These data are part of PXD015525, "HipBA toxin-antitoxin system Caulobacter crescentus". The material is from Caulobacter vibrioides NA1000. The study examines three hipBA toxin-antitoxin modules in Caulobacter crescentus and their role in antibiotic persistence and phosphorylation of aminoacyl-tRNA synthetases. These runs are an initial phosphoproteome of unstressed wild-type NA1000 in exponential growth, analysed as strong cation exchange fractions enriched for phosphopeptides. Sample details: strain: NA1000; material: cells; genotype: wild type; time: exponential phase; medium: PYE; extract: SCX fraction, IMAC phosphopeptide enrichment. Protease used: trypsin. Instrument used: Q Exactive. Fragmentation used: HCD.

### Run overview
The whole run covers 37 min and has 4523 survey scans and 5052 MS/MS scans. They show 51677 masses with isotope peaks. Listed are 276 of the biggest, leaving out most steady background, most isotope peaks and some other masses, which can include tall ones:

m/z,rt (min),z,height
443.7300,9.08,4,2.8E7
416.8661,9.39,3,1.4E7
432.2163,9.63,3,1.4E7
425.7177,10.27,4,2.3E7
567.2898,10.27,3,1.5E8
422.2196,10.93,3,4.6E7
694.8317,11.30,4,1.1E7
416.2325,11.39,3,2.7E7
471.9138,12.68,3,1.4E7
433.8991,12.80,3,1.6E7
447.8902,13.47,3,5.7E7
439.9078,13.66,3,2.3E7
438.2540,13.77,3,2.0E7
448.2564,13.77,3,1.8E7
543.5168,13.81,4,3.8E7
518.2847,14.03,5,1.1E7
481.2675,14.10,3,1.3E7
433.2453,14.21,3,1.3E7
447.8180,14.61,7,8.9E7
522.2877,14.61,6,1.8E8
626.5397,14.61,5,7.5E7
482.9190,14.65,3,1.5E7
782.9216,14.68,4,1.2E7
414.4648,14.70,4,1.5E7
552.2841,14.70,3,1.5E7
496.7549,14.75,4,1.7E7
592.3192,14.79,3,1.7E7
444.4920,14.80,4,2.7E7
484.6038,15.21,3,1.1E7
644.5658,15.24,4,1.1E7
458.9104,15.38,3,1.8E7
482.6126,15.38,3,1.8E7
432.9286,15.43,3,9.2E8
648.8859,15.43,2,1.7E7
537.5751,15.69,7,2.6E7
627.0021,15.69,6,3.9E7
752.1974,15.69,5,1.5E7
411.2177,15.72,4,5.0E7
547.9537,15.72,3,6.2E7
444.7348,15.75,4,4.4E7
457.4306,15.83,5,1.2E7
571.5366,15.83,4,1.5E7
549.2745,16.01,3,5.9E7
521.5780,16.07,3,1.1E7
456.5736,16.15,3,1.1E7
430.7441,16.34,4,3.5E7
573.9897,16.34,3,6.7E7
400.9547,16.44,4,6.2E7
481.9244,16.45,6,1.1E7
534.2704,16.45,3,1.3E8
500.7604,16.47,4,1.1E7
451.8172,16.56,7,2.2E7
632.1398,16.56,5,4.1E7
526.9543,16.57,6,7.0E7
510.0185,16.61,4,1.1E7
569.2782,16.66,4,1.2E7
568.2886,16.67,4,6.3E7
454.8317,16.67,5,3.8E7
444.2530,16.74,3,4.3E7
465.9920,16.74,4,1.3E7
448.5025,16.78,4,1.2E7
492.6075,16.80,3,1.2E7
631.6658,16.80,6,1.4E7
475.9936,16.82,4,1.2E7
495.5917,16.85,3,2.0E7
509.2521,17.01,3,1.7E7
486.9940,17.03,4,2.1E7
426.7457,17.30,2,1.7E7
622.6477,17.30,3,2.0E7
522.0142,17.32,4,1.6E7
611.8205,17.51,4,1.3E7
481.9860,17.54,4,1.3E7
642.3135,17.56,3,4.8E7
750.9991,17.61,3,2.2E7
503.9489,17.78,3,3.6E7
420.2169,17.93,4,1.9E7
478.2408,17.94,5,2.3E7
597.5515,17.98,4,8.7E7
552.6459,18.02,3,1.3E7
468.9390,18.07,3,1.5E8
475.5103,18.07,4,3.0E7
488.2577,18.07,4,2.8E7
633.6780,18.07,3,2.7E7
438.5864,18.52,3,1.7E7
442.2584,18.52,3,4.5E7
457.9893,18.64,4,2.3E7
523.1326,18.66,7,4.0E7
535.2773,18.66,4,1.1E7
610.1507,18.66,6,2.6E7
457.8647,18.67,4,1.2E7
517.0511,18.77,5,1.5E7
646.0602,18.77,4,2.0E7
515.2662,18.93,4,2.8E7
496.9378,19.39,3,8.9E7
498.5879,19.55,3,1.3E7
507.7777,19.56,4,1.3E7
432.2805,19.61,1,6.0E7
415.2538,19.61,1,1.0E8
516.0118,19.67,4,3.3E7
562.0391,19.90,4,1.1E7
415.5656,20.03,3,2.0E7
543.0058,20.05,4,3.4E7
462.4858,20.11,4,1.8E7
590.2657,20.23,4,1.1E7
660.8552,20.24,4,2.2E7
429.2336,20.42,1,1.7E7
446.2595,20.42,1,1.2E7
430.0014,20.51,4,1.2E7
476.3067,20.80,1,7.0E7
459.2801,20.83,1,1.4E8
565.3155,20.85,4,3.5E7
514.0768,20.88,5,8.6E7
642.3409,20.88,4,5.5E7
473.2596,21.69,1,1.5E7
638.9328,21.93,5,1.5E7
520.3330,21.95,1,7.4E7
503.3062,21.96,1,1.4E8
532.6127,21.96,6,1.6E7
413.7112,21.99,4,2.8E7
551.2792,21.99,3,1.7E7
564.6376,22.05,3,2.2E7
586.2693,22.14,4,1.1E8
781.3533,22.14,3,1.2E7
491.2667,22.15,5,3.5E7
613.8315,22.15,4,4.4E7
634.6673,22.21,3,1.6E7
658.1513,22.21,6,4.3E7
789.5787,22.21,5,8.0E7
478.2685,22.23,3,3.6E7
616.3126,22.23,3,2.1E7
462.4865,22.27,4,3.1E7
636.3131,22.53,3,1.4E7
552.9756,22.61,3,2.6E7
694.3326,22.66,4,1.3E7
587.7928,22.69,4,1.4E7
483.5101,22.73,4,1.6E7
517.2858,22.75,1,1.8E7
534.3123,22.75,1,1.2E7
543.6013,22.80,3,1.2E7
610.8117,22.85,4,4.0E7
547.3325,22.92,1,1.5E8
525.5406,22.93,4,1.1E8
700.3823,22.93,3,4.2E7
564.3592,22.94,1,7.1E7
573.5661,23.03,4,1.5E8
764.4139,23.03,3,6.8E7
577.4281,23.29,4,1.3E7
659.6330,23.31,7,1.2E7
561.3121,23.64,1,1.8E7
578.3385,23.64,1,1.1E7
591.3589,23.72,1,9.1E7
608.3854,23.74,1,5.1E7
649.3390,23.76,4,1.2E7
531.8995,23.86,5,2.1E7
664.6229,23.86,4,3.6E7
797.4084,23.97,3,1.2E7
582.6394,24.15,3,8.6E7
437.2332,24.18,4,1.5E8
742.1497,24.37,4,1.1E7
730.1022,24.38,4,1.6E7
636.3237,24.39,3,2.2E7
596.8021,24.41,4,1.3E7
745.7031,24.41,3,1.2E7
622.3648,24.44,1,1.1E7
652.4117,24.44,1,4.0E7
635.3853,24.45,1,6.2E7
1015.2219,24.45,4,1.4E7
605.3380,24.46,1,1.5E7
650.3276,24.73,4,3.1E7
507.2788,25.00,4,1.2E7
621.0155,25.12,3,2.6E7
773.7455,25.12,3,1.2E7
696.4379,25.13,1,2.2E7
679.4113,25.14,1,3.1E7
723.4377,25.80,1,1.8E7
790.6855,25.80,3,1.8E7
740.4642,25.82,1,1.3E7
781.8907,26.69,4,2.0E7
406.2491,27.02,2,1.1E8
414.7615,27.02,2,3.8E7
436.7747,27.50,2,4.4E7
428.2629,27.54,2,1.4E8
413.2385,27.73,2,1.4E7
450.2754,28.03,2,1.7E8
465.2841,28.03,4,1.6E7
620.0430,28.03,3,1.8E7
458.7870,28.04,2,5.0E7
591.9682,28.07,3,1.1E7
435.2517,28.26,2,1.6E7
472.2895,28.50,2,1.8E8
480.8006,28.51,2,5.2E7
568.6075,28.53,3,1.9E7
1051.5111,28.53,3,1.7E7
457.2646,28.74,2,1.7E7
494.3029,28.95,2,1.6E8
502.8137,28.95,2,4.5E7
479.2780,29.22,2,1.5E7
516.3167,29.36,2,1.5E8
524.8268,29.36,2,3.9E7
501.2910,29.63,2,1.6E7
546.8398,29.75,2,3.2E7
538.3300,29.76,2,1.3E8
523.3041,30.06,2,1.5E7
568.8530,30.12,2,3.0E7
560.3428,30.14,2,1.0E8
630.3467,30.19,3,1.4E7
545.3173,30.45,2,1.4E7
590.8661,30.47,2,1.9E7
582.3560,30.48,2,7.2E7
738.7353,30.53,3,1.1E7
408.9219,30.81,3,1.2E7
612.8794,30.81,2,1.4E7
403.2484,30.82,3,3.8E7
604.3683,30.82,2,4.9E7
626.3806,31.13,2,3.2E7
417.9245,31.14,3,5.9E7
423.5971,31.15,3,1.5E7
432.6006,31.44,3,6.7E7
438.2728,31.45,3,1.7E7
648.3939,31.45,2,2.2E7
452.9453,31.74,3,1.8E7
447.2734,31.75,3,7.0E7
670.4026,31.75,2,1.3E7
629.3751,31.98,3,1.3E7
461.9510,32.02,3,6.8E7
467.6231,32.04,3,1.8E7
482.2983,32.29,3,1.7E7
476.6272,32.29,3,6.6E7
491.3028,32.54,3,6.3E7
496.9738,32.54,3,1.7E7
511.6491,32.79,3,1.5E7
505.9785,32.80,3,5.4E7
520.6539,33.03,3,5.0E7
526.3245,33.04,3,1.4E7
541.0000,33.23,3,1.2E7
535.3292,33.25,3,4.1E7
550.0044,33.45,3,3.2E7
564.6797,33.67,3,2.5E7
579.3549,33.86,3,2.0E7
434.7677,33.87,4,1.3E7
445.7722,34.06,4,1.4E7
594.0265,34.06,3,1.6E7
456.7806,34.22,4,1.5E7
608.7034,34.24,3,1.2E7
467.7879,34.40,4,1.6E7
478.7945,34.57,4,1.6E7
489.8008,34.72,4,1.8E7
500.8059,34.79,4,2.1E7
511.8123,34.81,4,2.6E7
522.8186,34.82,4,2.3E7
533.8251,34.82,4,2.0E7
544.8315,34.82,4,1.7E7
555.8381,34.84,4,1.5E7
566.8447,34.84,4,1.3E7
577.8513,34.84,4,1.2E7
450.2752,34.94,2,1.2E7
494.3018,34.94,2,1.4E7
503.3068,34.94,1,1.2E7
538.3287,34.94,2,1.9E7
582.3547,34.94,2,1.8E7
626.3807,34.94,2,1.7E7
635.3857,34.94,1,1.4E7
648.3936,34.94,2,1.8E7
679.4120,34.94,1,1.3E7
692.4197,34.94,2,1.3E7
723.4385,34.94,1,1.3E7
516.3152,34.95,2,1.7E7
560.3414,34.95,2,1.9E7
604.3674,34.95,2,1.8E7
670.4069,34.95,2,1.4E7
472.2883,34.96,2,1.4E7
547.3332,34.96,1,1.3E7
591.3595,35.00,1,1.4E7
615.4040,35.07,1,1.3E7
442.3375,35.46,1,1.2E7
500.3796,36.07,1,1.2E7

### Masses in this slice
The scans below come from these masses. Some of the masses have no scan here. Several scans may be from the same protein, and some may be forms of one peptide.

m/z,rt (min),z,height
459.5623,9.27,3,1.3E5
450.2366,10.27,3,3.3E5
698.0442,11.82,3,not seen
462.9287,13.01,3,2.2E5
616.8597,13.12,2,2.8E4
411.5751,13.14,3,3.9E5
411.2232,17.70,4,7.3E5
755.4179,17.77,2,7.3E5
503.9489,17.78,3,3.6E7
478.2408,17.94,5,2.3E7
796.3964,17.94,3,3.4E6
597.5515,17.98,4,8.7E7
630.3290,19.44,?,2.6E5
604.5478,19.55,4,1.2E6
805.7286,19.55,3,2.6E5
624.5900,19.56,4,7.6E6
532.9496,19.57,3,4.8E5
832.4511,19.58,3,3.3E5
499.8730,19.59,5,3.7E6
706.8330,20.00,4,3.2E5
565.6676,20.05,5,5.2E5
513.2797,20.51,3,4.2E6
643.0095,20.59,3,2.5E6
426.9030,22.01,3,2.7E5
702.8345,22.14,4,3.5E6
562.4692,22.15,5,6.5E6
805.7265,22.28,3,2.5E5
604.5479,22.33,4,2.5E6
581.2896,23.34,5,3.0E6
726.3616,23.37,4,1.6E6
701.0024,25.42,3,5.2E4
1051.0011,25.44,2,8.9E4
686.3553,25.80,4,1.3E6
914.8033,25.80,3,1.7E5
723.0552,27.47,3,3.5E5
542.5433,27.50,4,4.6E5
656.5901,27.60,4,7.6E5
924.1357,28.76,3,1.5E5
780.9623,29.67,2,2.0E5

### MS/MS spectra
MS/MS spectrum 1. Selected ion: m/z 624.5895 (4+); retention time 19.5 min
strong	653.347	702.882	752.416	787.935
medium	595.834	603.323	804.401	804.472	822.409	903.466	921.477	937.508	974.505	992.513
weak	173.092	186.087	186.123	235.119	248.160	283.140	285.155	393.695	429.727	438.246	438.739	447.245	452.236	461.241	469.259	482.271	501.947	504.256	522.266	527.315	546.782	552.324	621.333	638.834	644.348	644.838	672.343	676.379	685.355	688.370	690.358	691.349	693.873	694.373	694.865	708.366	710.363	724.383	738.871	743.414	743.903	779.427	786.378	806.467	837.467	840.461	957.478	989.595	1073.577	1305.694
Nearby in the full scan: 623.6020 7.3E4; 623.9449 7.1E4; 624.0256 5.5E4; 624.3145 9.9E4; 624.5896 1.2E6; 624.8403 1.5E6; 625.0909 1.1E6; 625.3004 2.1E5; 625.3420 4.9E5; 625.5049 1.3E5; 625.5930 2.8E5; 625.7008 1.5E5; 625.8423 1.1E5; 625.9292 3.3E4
Annotation:
  804.472 y7
  989.595 y9 +GK
  552.324 y10++ +N
  702.882 y13++ +VDS
  752.416 y14++ +V
  501.947 y14+++
  787.935 y15++ +A
  837.467 y16++ +V
  522.266 b5
  621.333 b6 +V
  708.366 b7 +S
  822.409 b8 +N
  921.477 b9 +V
  461.241 b9++
  992.513 b10 +A
  595.834 b12++ +VV
  653.347 b13++ +D
  693.873 y13-H2O++
  694.373 y13-NH3++
  743.414 y14-H2O++
  743.903 y14-NH3++
  779.427 y15-NH3++
  504.256 b5-H2O
  603.323 b6-H2O
  690.358 b7-H2O
  804.401 b8-H2O
  903.466 b9-H2O
  452.236 b9-H2O++
  974.505 b10-H2O
  1073.577 b11-H2O
  173.092 a2
  186.123 GK internal
  285.155 NVA internal
ID: EAALHVSNVAVVDSNGKPTRVGFK
Confidence: confident, 99%
From: Large ribosomal subunit protein uL24 (rplX, B8H4E5)

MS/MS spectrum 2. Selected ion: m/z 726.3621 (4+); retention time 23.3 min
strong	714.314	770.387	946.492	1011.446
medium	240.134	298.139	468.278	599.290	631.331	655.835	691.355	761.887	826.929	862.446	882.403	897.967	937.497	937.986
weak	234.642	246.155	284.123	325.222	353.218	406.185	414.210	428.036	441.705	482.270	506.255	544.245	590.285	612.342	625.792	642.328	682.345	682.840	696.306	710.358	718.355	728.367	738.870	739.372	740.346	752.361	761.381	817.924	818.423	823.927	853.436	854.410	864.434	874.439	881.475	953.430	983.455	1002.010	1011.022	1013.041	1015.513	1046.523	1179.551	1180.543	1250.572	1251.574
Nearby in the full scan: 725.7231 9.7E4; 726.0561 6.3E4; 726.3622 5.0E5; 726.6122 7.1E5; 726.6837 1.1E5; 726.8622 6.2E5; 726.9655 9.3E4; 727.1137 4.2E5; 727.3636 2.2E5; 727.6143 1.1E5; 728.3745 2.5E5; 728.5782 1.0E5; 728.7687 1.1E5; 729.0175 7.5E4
Annotation:
  468.278 y3 +HRR
  234.642 y3++
  506.255 y8++
  655.835 y11++ +LGE
  691.355 y12++ +A
  770.387 y14++ +SA
  826.929 y15++ +L
  862.446 y16++ +A
  897.967 y17++ +A
  946.492 y18++ +P
  631.331 y18+++
  1011.022 y19++ +E
  1046.523 y20++ +A
  414.210 b4
  599.290 b6 +GQ
  714.314 b7 +D
  406.185 b8++ +P
  882.403 b9 +A
  441.705 b9++
  1011.446 b10 +E
  1179.551 b12 +PA
  1250.572 b13 +A
  625.792 b13++
  853.436 b18++
  1180.543 y10-NH3
  682.840 y12-NH3++
  718.355 y13-NH3++
  817.924 y15-H2O++
  818.423 y15-NH3++
  937.497 y18-H2O++
  937.986 y18-NH3++
  1002.010 y19-H2O++
  696.306 b7-H2O
  752.361 b16-H2O++
  854.410 a9
  983.455 a10
  240.134 PAA internal
  284.123 DPA internal
  298.139 PAE internal
  353.218 PAAL internal
  544.245 PMISD internal
  1251.574 b13 M+1
ID: ARADGQDPAEPAALSAALGEPMISDHRR
Confidence: confident, 99%
From: NrtR DNA-binding winged helix domain-containing protein (CCNA_01517, A0A0H3C851)

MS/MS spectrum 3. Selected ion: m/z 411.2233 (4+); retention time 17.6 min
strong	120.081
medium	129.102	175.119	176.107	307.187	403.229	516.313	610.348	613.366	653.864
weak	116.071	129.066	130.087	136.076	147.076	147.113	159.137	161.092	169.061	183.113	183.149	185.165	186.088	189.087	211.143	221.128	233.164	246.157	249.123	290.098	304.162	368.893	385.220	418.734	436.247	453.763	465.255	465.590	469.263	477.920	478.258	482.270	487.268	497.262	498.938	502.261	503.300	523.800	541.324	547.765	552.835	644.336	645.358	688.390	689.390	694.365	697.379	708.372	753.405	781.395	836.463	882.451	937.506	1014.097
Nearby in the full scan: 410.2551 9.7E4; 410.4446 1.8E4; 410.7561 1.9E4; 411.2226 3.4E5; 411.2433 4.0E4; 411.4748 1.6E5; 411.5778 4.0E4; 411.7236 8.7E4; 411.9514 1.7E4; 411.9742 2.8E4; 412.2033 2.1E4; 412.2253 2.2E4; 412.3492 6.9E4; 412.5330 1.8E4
Annotation:
  175.119 y1 +R
  304.162 y2 +E
  403.229 y3 +V
  516.313 y4 +L
  613.366 y5 +P
  307.187 y5++
  453.763 y7++ +RH
  503.300 y8++ +V
  552.835 y9++ +V
  368.893 y9+++
  610.348 y10++ +D
  653.864 y11++ +S
  436.247 y11+++
  697.379 y12++ +S
  465.255 y12+++
  498.938 y13+++ +T
  249.123 b2 +FT
  385.220 y3-H2O
  221.128 a2
  161.092 TS-CO internal
  183.149 PL-CO internal
  189.087 TS internal
  211.143 PL internal
  290.098 SSD internal
  120.081 imm F
  465.590 y12+++ M+1
ID: FTSSDVVRHPLVER
Confidence: confident, 99%
From: PhoH-like protein (phoH, A0A0H3C556)

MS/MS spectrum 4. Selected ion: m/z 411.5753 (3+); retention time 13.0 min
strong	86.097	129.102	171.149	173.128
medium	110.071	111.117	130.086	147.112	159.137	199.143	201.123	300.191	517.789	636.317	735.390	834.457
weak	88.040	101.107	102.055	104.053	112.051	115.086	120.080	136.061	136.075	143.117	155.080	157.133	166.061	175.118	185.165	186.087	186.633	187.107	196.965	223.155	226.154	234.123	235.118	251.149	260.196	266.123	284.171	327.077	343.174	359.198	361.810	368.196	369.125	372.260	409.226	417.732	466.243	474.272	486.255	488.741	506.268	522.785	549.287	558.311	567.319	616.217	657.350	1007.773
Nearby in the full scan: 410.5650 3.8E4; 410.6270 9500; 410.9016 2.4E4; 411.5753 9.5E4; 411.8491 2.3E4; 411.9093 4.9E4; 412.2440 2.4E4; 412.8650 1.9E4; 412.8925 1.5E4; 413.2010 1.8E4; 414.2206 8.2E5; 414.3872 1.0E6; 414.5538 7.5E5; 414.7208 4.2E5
Annotation:
  147.112 y1 +K
  284.171 y2 +H
  549.287 y4 +HQ
  636.317 y5 +S
  735.390 y6 +V
  368.196 y6++
  834.457 y7 +V
  417.732 y7++
  474.272 y8++ +I
  517.789 y9++ +S
  567.319 y10++ +V
  199.143 b2 +VV
  129.102 y1-H2O
  130.086 y1-NH3
  558.311 y10-H2O++
  171.149 a2
  173.128 SI-CO internal
  187.107 VS internal
  201.123 SI internal
  266.123 HQ internal
  300.191 VSI internal
  86.097 imm L/I
  101.107 imm K
  110.071 imm H
ID: VVSIVVSHQHK
Confidence: confident, 99%
From: Methionine adenosyltransferase (metK, A0A0H3C5U2)

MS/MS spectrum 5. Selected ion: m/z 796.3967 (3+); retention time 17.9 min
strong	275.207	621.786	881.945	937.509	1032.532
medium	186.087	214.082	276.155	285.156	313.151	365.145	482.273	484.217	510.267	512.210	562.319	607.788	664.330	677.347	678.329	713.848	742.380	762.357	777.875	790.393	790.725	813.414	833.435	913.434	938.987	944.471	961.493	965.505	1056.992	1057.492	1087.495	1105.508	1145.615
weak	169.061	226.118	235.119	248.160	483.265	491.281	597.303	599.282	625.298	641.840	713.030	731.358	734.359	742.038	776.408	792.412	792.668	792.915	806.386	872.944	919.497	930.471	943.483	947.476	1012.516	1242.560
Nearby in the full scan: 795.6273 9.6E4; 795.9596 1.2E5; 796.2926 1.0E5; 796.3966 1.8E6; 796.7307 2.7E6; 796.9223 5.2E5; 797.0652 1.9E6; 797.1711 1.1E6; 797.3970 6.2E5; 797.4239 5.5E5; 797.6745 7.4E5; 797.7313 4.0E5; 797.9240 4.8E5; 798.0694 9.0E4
Annotation:
  275.207 y2 +KK
  491.281 y4 +TD
  562.319 y5 +A
  677.347 y6 +D
  776.408 y7 +V
  833.435 y8 +G
  961.493 y9 +Q
  1032.532 y10 +A
  1145.615 y11 +I
  641.840 y12++ +H
  813.414 y16++
  881.945 y17++ +H
  713.030 y20+++ +NFL
  742.038 y21+++ +S
  365.145 b3 +YSN
  512.210 b4 +F
  625.298 b5 +L
  762.357 b6 +H
  1105.508 b10
  1242.560 b11 +H
  621.786 b11++
  678.329 b12++ +I
  713.848 b13++ +A
  777.875 b14++ +Q
  806.386 b15++ +G
  913.434 b17++ +VD
  1056.992 b20++ +ATD
  943.483 y9-H2O
  944.471 y9-NH3
  872.944 y17-H2O++
  1087.495 b10-H2O
  484.217 a4
  597.303 a5
  734.359 a6
  790.393 p-H2O+++
  790.725 p-NH3+++
  186.087 GQ internal
  285.156 QGV internal
  1057.492 b20++ M+1
ID: YSNFLHGQSAHIAQGVDATDKK
Confidence: confident, 99%
From: Methionine adenosyltransferase (metK, A0A0H3C5U2)

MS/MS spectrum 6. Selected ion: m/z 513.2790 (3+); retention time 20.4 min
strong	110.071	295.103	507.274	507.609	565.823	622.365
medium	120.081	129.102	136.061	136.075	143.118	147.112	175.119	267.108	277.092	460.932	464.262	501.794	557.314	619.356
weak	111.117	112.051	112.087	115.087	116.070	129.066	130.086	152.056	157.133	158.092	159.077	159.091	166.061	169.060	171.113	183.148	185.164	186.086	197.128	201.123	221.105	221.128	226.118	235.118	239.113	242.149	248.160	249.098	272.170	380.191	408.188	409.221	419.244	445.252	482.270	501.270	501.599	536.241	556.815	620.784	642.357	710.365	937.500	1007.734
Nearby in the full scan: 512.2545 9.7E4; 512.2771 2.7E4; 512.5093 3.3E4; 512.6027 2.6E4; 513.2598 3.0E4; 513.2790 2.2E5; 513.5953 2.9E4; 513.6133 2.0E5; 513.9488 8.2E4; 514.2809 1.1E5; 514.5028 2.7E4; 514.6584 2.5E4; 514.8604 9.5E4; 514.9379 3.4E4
Annotation:
  175.119 y1 +R
  409.221 y3 +YA
  619.356 y5 +PI
  445.252 y7++ +NR
  501.794 y8++ +L
  565.823 y9++ +Q
  622.365 y10++ +L
  460.932 y11+++ +H
  295.103 b2 +[Formyl]-EH
  408.188 b3 +L
  536.241 b4 +Q
  158.092 y1-NH3
  557.314 y9-NH3++
  277.092 b2-H2O
  267.108 a2
  380.191 a3
  507.274 p-H2O+++
  507.609 p-NH3+++
  242.149 LQ internal
  110.071 imm H
  112.087 imm R-NH3
  136.075 imm Y
ID: [Formyl]-EHLQLNRPIYAR
Confidence: possible, 60%
From: Methionine adenosyltransferase (metK, A0A0H3C5U2), if the peptide is right

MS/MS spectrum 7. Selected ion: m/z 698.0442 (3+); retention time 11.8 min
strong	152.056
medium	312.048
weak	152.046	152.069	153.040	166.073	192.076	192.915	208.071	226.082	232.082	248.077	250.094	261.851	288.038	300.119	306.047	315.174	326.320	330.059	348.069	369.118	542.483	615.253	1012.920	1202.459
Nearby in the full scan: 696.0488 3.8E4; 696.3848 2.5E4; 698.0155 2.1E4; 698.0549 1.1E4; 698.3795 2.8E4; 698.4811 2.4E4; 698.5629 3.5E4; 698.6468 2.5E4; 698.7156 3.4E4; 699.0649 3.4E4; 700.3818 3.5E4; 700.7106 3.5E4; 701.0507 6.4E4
Annotation: nothing assigned
ID: no confident match

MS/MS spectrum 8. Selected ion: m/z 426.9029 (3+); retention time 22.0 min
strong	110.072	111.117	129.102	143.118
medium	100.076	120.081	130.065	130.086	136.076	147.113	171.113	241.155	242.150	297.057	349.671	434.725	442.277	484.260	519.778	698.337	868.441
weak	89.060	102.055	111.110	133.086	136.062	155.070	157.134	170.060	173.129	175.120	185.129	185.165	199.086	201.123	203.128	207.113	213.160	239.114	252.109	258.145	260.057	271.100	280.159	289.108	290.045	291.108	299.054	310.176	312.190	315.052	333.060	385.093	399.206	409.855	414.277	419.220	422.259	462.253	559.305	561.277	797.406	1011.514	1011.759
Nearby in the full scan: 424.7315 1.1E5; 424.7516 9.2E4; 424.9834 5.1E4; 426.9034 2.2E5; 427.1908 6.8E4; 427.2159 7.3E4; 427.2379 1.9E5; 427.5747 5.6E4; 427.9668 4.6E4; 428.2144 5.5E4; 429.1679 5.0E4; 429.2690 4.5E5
Annotation: nothing assigned
ID: not identified

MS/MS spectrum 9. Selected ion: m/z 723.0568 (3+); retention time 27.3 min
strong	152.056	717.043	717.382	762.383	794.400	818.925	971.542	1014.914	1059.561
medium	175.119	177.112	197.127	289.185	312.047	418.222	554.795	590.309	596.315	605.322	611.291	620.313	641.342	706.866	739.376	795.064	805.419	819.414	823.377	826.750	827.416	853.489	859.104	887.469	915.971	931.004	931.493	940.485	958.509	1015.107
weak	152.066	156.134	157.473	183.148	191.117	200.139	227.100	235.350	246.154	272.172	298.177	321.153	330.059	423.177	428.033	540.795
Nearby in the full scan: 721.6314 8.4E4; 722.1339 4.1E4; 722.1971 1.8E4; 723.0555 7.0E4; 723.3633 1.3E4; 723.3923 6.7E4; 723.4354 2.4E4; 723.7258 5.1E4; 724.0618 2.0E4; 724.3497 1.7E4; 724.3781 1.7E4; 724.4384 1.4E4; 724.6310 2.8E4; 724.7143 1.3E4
Annotation:
  289.185 y3 +AAK
  418.222 y4 +E
  887.469 y8
  958.509 y9 +A
  1059.561 y10 +T
  971.542 b9
  554.795 b10++ +H
  605.322 b11++ +T
  762.383 b14++ +ADQ
  818.925 b15++ +L
  200.139 y2-H2O
  590.309 y11-NH3++
  596.315 b11-H2O++
  931.493 b17-NH3++
  717.043 p-H2O+++
  717.382 p-NH3+++
ID: APIRDLFSAHTADQLIEAAK
Confidence: probable, 90%
From: 2-dehydro-3-deoxygluconokinase (CCNA_01110, A0A0H3C5K3)

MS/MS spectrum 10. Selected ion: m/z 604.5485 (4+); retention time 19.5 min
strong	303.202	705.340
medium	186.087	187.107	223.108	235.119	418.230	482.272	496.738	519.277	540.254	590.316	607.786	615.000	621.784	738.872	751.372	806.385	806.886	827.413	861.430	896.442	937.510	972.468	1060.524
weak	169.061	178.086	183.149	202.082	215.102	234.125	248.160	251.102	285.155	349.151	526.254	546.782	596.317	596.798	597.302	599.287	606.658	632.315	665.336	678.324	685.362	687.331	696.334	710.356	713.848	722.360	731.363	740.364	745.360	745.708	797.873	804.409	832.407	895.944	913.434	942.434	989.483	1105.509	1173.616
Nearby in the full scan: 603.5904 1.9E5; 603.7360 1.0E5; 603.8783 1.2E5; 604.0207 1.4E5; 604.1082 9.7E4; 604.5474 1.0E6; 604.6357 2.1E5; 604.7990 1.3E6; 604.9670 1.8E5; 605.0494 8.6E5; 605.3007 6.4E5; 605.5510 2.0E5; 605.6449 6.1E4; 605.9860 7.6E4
Against scan 5, this peptide measures about 28.00 Da heavier. Shared peaks include scan 5's b10, b11++, b12++, b13++, b15++ and b17++. Shifted by that mass: scan 5's y2 to 303.202, y4 to 519.277, y5 to 590.316, y6 to 705.340, y7 to 804.409.
Annotation:
  303.202 y2 +K[Formyl]K
  418.230 y3 +D
  519.277 y4 +T
  590.316 y5 +A
  705.340 y6 +D
  804.409 y7 +V
  861.430 y8 +G
  989.483 y9 +Q
  1060.524 y10 +A
  1173.616 y11 +I
  827.413 y16++
  895.944 y17++ +H
  722.360 y20+++ +NFL
  751.372 y21+++ +S
  251.102 b2 +YS
  1105.509 b10
  621.784 b11++ +H
  678.324 b12++ +I
  713.848 b13++ +A
  806.385 b15++ +QG
  913.434 b17++ +VD
  687.331 y6-H2O
  972.468 y9-NH3
  797.873 b15-NH3++
  223.108 a2
  186.087 GQ internal
  187.107 VD-CO internal
  202.082 SN internal
  215.102 VD internal
  285.155 QGV internal
  349.151 SNF internal
  806.886 b15++ M+1
  896.442 y17++ M+1
ID: YSNFLHGQSAHIAQGVDATDK[Formyl]K
Confidence: probable, 90%
From: Methionine adenosyltransferase (metK, A0A0H3C5U2)

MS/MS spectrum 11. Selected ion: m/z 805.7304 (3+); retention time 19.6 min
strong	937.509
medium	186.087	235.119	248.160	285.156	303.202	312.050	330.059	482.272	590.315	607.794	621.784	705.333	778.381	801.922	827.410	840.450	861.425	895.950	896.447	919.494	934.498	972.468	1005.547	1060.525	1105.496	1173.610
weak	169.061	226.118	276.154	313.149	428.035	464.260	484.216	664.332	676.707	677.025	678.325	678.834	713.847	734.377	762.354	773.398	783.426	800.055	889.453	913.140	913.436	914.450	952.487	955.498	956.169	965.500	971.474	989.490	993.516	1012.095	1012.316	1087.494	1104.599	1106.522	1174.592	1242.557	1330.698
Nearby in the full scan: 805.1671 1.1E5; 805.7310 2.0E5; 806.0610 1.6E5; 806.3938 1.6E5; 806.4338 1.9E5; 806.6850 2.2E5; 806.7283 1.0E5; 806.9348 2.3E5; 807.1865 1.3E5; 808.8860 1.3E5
The same neutral mass as scan 10, at another charge and at about the same time. Shared peaks include scan 10's y5, y6, y8, y9, y10, y11, y16++ and y17++.
Annotation:
  303.202 y2 +K[Formyl]K
  590.315 y5 +ATD
  705.333 y6 +D
  861.425 y8 +GV
  989.490 y9 +Q
  1060.525 y10 +A
  1173.610 y11 +I
  827.410 y16++
  895.950 y17++ +H
  952.487 y18++ +L
  762.354 b6
  1105.496 b10
  1242.557 b11 +H
  621.784 b11++
  678.325 b12++ +I
  713.847 b13++ +A
  913.436 b17++
  971.474 y9-H2O
  972.468 y9-NH3
  1087.494 b10-H2O
  800.055 p-NH3+++
  285.156 QGV internal
  896.447 y17++ M+1
ID: YSNFLHGQSAHIAQGVDATDK[Formyl]K
Confidence: likely, 70%
Runners-up: YSNFLHGQSAHIAQGVDATDKK[Formyl] [unlikely, 20%]
From: Methionine adenosyltransferase (metK, A0A0H3C5U2)

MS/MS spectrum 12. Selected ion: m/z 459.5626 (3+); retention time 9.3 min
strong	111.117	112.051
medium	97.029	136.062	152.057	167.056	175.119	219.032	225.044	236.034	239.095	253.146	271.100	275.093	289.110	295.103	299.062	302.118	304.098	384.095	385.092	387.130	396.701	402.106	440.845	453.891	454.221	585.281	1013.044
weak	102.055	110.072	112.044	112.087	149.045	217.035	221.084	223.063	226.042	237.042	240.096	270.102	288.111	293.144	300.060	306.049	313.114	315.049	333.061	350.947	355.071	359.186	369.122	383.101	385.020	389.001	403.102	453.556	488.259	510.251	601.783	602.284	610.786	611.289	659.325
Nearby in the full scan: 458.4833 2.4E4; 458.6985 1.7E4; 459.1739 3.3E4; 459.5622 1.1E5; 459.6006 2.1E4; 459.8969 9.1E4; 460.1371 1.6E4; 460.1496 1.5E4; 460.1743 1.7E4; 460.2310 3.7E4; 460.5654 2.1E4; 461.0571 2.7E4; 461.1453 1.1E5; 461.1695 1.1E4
Annotation:
  175.119 y1 +R
  253.146 y4++ +SSR
  396.701 y7++ +ASE
  610.786 y11++
  359.186 b3 +RAM
  585.281 b5 +PE
  293.144 b5++
  601.783 b11++
  488.259 y4-NH3
  453.556 p-H2O+++
  453.891 p-NH3+++
  102.055 imm E
  112.087 imm R-NH3
  602.284 b11++ M+1
  611.289 y11++ M+1
ID: RAMPEASESSRR
Confidence: probable, 90%
From: ABC transporter ATP-binding protein (CCNA_01769, A0A0H3C913)

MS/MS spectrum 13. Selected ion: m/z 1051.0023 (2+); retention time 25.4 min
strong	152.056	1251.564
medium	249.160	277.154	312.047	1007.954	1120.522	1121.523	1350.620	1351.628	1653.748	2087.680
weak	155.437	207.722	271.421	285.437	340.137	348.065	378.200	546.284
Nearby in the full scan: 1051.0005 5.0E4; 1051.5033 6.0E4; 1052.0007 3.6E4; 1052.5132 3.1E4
Annotation:
  546.284 y5
  1120.522 y10
  1251.564 y11 +M
  1350.620 y12 +V
  277.154 b2 +IY
  378.200 b3 +T
  1121.523 b11-H2O
  249.160 a2
ID: IYTASNTVMASWTENGEVK
Confidence: probable, 90%
From: DUF4198 domain-containing protein (CCNA_03157, A0A0H3CE32)

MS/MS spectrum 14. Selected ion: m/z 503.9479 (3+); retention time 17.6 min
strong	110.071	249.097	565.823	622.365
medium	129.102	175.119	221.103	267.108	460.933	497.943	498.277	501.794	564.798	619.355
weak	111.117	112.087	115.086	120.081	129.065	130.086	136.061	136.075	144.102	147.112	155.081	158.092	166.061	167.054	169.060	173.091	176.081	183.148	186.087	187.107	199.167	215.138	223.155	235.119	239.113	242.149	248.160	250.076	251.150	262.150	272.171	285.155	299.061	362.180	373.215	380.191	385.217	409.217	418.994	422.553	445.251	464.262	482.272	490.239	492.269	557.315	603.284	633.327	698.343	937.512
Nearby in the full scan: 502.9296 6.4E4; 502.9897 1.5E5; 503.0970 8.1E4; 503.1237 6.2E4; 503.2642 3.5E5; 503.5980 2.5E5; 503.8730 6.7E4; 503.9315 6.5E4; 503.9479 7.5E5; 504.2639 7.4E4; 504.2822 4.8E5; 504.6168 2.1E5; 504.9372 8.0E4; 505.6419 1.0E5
Annotation:
  175.119 y1 +R
  409.217 y3 +YA
  619.355 y5 +PI
  445.251 y7++ +NR
  501.794 y8++ +L
  565.823 y9++ +Q
  622.365 y10++ +L
  460.933 y11+++ +H
  267.108 b2 +EH
  380.191 b3 +L
  158.092 y1-NH3
  557.315 y9-NH3++
  249.097 b2-H2O
  362.180 b3-H2O
  490.239 b4-H2O
  239.113 a2
  497.943 p-H2O+++
  223.155 HL-CO internal
  242.149 LQ internal
  251.150 HL internal
  110.071 imm H
  112.087 imm R-NH3
  136.075 imm Y
  498.277 p-H2O+++ M+1
ID: EHLQLNRPIYAR
Confidence: confident, 99%
From: Methionine adenosyltransferase (metK, A0A0H3C5U2)

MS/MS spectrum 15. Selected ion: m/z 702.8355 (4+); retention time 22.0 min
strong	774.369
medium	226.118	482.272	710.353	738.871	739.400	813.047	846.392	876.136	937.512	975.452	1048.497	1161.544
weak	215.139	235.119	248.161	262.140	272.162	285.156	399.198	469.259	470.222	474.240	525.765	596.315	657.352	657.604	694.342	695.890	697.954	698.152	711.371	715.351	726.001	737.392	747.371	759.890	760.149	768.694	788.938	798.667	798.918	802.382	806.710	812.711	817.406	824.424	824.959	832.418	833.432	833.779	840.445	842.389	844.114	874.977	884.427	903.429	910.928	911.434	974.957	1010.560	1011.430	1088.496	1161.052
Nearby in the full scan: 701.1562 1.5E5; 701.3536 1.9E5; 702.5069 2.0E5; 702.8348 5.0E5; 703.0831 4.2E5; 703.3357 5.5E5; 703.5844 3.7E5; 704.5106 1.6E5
Annotation:
  262.140 y2 +DK
  399.198 y3 +H
  737.392 y6 +PQL
  910.928 y14++
  974.957 y15++ +Q
  1048.497 y16++ +F
  1161.052 y18++ +PQ
  774.369 y18+++
  812.711 y19+++ +D
  846.392 y20+++ +T
  272.162 b3 +TGI
  470.222 b5-H2O
  813.047 y19+++ M+1
  911.434 y14++ M+1
  1161.544 y18++ M+1
ID: TGITDPQFQHQMSREEWPQLHDK
Confidence: probable, 90%
From: Alpha-methylacyl-CoA racemase (CCNA_01917, A0A0H3C7Q8)

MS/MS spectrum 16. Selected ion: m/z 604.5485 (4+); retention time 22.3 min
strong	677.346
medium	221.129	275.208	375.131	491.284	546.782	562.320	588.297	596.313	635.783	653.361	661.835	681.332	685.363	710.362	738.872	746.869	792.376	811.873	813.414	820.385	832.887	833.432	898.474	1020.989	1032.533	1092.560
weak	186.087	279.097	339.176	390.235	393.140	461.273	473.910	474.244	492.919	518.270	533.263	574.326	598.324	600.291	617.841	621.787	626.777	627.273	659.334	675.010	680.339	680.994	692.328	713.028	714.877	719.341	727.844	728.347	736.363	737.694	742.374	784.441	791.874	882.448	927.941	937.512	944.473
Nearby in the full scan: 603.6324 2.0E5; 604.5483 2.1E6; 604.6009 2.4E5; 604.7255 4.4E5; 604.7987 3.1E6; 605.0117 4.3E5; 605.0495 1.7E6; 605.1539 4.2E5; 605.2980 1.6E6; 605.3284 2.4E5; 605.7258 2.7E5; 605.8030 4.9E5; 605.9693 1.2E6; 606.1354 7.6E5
Compared with scan 5, this peptide measures about 28.00 Da heavier. Shared peaks include scan 5's y2, y4, y5, y6, y8, y10, y16++ and y20+++. Moved by the same mass, divided by the ion's charge: that scan's b3 to 393.140, b11++ to 635.783, b12++ to 692.328, b13++ to 727.844, b14++ to 791.874.
Annotation:
  275.208 y2 +KK
  390.235 y3 +D
  491.284 y4 +T
  562.320 y5 +A
  677.346 y6 +D
  339.176 y6++
  833.432 y8 +GV
  1032.533 y10 +AQ
  813.414 y16++
  588.297 y17+++ +H
  675.010 y19+++ +FL
  713.028 y20+++ +N
  279.097 b2 +[Formyl]-YS
  393.140 b3 +N
  635.783 b11++
  692.328 b12++ +I
  727.844 b13++ +A
  791.874 b14++ +Q
  820.385 b15++ +G
  659.334 y6-H2O
  944.473 y9-NH3
  375.131 b3-H2O
  626.777 b11-H2O++
  627.273 b11-NH3++
  811.873 b15-NH3++
  600.291 p-NH3++++
  186.087 GQ internal
  728.347 b13++ M+1
  792.376 b14++ M+1
ID: [Formyl]-YSNFLHGQSAHIAQGVDATDKK
Confidence: probable, 85%
From: Methionine adenosyltransferase (metK, A0A0H3C5U2)

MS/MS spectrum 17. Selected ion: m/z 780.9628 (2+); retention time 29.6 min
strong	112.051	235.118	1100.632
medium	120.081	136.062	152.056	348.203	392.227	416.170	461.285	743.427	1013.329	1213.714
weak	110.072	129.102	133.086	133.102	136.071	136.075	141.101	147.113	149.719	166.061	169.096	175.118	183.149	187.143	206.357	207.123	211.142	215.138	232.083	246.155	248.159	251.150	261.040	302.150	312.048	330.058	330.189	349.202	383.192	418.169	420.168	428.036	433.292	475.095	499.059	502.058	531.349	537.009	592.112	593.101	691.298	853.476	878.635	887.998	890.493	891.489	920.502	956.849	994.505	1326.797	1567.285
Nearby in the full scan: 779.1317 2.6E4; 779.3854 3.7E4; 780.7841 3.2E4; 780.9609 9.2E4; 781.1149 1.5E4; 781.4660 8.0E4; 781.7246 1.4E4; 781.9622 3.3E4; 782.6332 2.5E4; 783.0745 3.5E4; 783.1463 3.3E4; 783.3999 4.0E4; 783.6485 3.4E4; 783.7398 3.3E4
Annotation:
  147.113 y1 +K
  248.159 y2 +T
  531.349 y5 +GLI
  743.427 y7 +PD
  890.493 y8 +F
  1100.632 y10 +PI
  1213.714 y11 +L
  1326.797 y12 +I
  235.118 b2 +PH
  348.203 b3 +I
  461.285 b4 +L
  129.102 y1-H2O
  330.189 b3-H2O
  207.123 a2
  433.292 a4
  183.149 LP-CO internal
  187.143 IT-CO internal
  211.142 LP internal
  215.138 IT internal
  251.150 HI internal
  383.192 PDGL internal
  110.072 imm H
  120.081 imm F
ID: PHILPIFPDGLITK
Confidence: confident, 99%
From: Methionine adenosyltransferase (metK, A0A0H3C5U2)

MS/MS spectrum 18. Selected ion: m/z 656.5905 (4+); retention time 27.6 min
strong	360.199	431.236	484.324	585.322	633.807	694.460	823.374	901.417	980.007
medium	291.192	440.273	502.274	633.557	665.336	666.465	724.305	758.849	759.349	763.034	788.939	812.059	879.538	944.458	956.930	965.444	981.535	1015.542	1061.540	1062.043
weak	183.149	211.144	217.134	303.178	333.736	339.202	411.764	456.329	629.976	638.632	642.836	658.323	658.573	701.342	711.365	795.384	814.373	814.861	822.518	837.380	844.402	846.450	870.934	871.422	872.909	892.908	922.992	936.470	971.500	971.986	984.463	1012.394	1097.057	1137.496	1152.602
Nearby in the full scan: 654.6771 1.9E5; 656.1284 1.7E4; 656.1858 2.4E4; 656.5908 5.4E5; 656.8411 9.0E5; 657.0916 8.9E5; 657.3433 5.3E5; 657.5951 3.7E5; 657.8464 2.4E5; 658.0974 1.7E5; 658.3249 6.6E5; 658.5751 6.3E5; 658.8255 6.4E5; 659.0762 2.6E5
Annotation:
  303.178 y3 +AGR
  360.199 y4 +G
  431.236 y5 +A
  502.274 y6 +A
  665.336 y7 +Y
  837.380 y9 +GD
  758.849 y14++
  823.374 y15++ +E
  872.909 y16++ +V
  901.417 y17++ +G
  965.444 y18++ +Q
  484.324 b4
  291.192 b5++ +P
  694.460 b6 +L
  822.518 b7 +Q
  411.764 b7++
  879.538 b8 +G
  440.273 b8++
  980.007 b17++
  1061.540 b18++ +Y
  1097.057 b19++ +A
  814.373 y15-H2O++
  814.861 y15-NH3++
  892.908 y17-NH3++
  956.930 y18-NH3++
  971.500 b17-NH3++
  456.329 a4
  666.465 a6
  183.149 IP-CO internal
  211.144 IP internal
  339.202 PLQ internal
  759.349 y14++ M+1
  1062.043 b18++ M+1
ID: TRLIPLQGVENFRDFGDYAAGAGR
Confidence: confident, 99%
From: Protein tyrosine phosphatase (CCNA_03050, A0A0H3CC46)

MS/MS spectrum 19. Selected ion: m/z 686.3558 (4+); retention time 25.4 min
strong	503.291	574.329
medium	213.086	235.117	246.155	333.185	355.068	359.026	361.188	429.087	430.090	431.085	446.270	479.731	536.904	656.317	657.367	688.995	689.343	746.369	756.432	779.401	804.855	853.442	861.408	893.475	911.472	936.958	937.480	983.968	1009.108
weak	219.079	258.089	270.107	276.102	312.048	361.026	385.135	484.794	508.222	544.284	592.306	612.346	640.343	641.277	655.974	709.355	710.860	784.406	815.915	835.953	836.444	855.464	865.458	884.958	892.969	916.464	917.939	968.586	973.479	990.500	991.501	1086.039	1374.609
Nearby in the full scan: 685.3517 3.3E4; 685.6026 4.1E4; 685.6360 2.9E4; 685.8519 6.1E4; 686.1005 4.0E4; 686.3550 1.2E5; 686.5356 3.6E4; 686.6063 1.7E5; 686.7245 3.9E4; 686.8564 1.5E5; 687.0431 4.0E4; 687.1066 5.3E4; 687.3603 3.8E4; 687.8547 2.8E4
Annotation:
  333.185 y3 +TGR
  446.270 y4 +L
  503.291 y5 +G
  574.329 y6 +A
  689.343 y7 +D
  746.369 y8 +G
  861.408 y9 +D
  479.731 y10++ +P
  936.958 y19++
  544.284 b4
  657.367 b5 +L
  756.432 b6 +V
  779.401 b13++
  835.953 b14++ +I
  892.969 b16++ +GG
  640.343 b5-NH3
  853.442 b7-NH3
  855.464 b15-H2O++
  990.500 b18-NH3++
  270.107 GPD internal
  385.135 PDGD internal
ID: KTQWLVNPTGRFEIGGPDGDAGLTGR
Confidence: confident, 99%
From: Methionine adenosyltransferase (metK, A0A0H3C5U2)

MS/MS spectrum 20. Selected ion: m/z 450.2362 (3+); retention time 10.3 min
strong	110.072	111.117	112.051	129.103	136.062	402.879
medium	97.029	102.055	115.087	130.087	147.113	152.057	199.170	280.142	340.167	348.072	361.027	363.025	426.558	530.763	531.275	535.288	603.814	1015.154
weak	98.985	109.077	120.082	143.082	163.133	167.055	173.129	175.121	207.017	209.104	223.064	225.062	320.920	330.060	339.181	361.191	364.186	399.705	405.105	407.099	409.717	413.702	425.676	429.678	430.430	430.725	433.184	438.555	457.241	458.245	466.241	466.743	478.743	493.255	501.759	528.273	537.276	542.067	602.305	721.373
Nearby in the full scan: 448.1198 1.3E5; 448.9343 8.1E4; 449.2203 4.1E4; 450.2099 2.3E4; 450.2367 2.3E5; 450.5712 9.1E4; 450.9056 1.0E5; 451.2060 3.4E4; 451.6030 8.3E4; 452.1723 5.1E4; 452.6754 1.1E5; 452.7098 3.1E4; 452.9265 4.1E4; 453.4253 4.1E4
Annotation:
  147.113 y1 +K
  531.275 y5
  478.743 y9++
  535.288 y10++ +L
  603.814 y11++ +H
  402.879 y11+++
  426.558 y12+++ +A
  143.082 b2 +AA
  280.142 b3 +H
  721.373 b7
  361.191 b7++
  409.717 b8++ +P
  458.245 b9++ +P
  501.759 b10++ +S
  537.276 b11++ +A
  129.103 y1-H2O
  130.087 y1-NH3
  209.104 y4-NH3++
  528.273 b11-H2O++
  115.087 a2
  102.055 imm E
  110.072 imm H
ID: AAHLRDGPPSAEK
Confidence: confident, 99%
From: Probable coniferyl aldehyde dehydrogenase (calB, Q9A777)

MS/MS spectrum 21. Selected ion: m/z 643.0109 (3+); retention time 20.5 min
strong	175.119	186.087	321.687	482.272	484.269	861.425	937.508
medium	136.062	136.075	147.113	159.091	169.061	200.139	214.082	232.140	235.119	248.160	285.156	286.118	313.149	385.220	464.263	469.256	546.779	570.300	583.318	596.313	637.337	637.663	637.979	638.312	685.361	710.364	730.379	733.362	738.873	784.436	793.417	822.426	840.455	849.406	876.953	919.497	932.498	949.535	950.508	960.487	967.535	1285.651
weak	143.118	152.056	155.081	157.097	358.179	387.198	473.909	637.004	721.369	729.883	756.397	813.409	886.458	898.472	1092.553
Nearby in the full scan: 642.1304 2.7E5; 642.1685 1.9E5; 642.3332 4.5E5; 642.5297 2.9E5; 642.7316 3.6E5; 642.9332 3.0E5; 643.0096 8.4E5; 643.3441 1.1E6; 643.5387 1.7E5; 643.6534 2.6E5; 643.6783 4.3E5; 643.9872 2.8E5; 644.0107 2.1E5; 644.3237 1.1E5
Annotation:
  175.119 y1 +R
  387.198 y3 +PD
  321.687 y5++ +VR
  967.535 y8 +PVE
  484.269 y8++
  729.883 y12++
  822.426 y15++ +GGA
  469.256 b5
  570.300 b6 +T
  733.362 b7 +Y
  861.425 b8 +Q
  960.487 b9 +V
  1285.651 b12 +PVE
  876.953 b16++
  950.508 y8-NH3
  721.369 y12-NH3++
  756.397 y13-H2O++
  358.179 b7-H2O++
  932.498 a9
  637.004 p-H2O+++
  637.337 p-NH3+++
  186.087 GGA internal
  285.156 VGGA internal
  385.220 EVR internal
  482.272 EVRP internal
  136.075 imm Y
  730.379 y12++ M+1
ID: [Formyl]-RVGGATYQVPVEVRPDR
Confidence: likely, 70%
From: Small ribosomal subunit protein uS7 (rpsG, B8H415), if the peptide is right

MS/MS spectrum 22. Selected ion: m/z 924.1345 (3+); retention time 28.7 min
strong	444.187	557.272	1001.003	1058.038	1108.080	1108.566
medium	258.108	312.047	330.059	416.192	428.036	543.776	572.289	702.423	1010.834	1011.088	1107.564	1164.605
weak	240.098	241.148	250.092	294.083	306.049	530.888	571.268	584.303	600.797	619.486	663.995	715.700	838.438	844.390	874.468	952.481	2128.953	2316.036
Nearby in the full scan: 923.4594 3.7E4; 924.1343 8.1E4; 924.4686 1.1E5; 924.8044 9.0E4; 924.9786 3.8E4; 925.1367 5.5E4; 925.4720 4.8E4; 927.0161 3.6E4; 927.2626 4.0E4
Annotation:
  702.423 y7
  874.468 y9 +GD
  543.776 y11++ +PD
  572.289 y12++ +G
  600.797 y13++ +G
  952.481 y19++
  1001.003 y20++ +P
  1058.038 y21++ +N
  1107.564 y22++ +V
  258.108 b2 +[Formyl]-TQ
  444.187 b3 +W
  557.272 b4 +L
  240.098 b2-H2O
  416.192 a3
ID: [Formyl]-TQWLVNPTGRFEIGGPDGDAGLTGRK
Confidence: possible, 40%
From: Methionine adenosyltransferase (metK, A0A0H3C5U2), if the peptide is right

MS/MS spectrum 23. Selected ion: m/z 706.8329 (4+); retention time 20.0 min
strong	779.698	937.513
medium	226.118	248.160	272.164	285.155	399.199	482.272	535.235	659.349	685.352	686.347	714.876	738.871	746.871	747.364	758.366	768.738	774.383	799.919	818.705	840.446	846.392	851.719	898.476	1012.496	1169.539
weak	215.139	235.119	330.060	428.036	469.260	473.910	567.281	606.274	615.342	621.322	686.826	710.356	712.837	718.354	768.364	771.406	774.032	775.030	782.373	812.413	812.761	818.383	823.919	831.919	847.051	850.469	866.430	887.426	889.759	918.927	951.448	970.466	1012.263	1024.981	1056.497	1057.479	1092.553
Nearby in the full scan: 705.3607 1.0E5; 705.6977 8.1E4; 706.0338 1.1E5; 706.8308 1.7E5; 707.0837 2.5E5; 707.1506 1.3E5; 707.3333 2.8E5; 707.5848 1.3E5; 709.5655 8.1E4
Relative to scan 15, the neutral mass is about 15.99 Da heavier. Recurring here: that scan's b3 and y3. Moved by the same mass, divided by the ion's charge: that scan's y14++ to 918.927, y16++ to 1056.497, y18+++ to 779.698, y20+++ to 851.719.
Annotation:
  399.199 y3 +HDK
  712.837 y11++
  918.927 y14++ +HQM[Oxidation]
  1056.497 y16++ +FQ
  779.698 y18+++ +PQ
  851.719 y20+++ +TD
  272.164 b3 +TGI
  567.281 b6-H2O
  970.466 b9-H2O
ID: TGITDPQFQHQM[Oxidation]SREEWPQLHDK
Confidence: probable, 90%
From: Alpha-methylacyl-CoA racemase (CCNA_01917, A0A0H3C7Q8)

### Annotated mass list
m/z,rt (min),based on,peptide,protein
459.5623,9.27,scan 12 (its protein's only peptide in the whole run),RAMPEASESSRR,ABC transporter ATP-binding protein (A0A0H3C913) (rests on one peptide)
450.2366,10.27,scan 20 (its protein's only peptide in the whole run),AAHLRDGPPSAEK,calB (rests on one peptide)
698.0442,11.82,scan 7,no label,-
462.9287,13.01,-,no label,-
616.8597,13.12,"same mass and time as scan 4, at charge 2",VVSIVVSHQHK,metK
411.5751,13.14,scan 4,VVSIVVSHQHK,metK
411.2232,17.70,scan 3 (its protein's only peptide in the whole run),FTSSDVVRHPLVER,phoH (rests on one peptide)
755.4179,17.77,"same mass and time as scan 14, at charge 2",EHLQLNRPIYAR,metK
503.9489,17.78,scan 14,EHLQLNRPIYAR,metK
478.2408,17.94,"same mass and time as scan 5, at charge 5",YSNFLHGQSAHIAQGVDATDKK,metK
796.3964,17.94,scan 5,YSNFLHGQSAHIAQGVDATDKK,metK
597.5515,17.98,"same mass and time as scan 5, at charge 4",YSNFLHGQSAHIAQGVDATDKK,metK
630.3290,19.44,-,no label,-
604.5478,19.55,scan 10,YSNFLHGQSAHIAQGVDATDK[Formyl]K,metK
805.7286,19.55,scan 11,YSNFLHGQSAHIAQGVDATDK[Formyl]K (site uncertain),metK
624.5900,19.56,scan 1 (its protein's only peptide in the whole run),EAALHVSNVAVVDSNGKPTRVGFK,rplX (rests on one peptide)
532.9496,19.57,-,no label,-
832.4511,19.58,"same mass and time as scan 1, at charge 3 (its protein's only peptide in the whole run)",EAALHVSNVAVVDSNGKPTRVGFK,rplX (rests on one peptide)
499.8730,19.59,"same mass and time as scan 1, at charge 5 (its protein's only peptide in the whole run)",EAALHVSNVAVVDSNGKPTRVGFK,rplX (rests on one peptide)
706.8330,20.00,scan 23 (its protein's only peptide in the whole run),TGITDPQFQHQM[Oxidation]SREEWPQLHDK,Alpha-methylacyl-CoA racemase (A0A0H3C7Q8) (rests on one peptide)
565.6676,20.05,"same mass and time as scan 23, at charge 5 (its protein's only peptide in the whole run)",TGITDPQFQHQM[Oxidation]SREEWPQLHDK,Alpha-methylacyl-CoA racemase (A0A0H3C7Q8) (rests on one peptide)
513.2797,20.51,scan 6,[Formyl]-EHLQLNRPIYAR (uncertain),"metK, if the peptide is right"
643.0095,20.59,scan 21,[Formyl]-RVGGATYQVPVEVRPDR (uncertain),"rpsG, if the peptide is right"
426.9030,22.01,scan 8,no label,-
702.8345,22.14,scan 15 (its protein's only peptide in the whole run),TGITDPQFQHQMSREEWPQLHDK,Alpha-methylacyl-CoA racemase (A0A0H3C7Q8) (rests on one peptide)
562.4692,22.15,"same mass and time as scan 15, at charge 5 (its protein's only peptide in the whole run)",TGITDPQFQHQMSREEWPQLHDK,Alpha-methylacyl-CoA racemase (A0A0H3C7Q8) (rests on one peptide)
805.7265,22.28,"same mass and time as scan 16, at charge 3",[Formyl]-YSNFLHGQSAHIAQGVDATDKK,metK
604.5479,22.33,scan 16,[Formyl]-YSNFLHGQSAHIAQGVDATDKK,metK
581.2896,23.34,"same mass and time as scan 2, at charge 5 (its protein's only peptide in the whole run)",ARADGQDPAEPAALSAALGEPMISDHRR,NrtR DNA-binding winged helix domain-containing protein (A0A0H3C851) (rests on one peptide)
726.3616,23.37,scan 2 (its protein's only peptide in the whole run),ARADGQDPAEPAALSAALGEPMISDHRR,NrtR DNA-binding winged helix domain-containing protein (A0A0H3C851) (rests on one peptide)
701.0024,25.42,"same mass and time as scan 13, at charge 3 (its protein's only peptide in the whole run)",IYTASNTVMASWTENGEVK,DUF4198 domain-containing protein (A0A0H3CE32) (rests on one peptide)
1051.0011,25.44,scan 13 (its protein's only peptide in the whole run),IYTASNTVMASWTENGEVK,DUF4198 domain-containing protein (A0A0H3CE32) (rests on one peptide)
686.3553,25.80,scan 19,KTQWLVNPTGRFEIGGPDGDAGLTGR,metK
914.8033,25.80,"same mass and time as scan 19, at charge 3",KTQWLVNPTGRFEIGGPDGDAGLTGR,metK
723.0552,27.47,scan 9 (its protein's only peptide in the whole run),APIRDLFSAHTADQLIEAAK,2-dehydro-3-deoxygluconokinase (A0A0H3C5K3) (rests on one peptide)
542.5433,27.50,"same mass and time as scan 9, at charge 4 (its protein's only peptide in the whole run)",APIRDLFSAHTADQLIEAAK,2-dehydro-3-deoxygluconokinase (A0A0H3C5K3) (rests on one peptide)
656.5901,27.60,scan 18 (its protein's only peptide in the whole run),TRLIPLQGVENFRDFGDYAAGAGR,Protein tyrosine phosphatase (A0A0H3CC46) (rests on one peptide)
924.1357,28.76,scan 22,[Formyl]-TQWLVNPTGRFEIGGPDGDAGLTGRK (only a guess),"metK, if the peptide is right"
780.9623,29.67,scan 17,PHILPIFPDGLITK,metK

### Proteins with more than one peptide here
- Scans 4, 5, 10, 11, 14, 16, 17 and 19: 5 peptides of Methionine adenosyltransferase (metK, A0A0H3C5U2). These scans cover residues 107-128, 197-207, 226-265 and 364-375 of its 407 residues. Scans 6 and 22 may belong here too.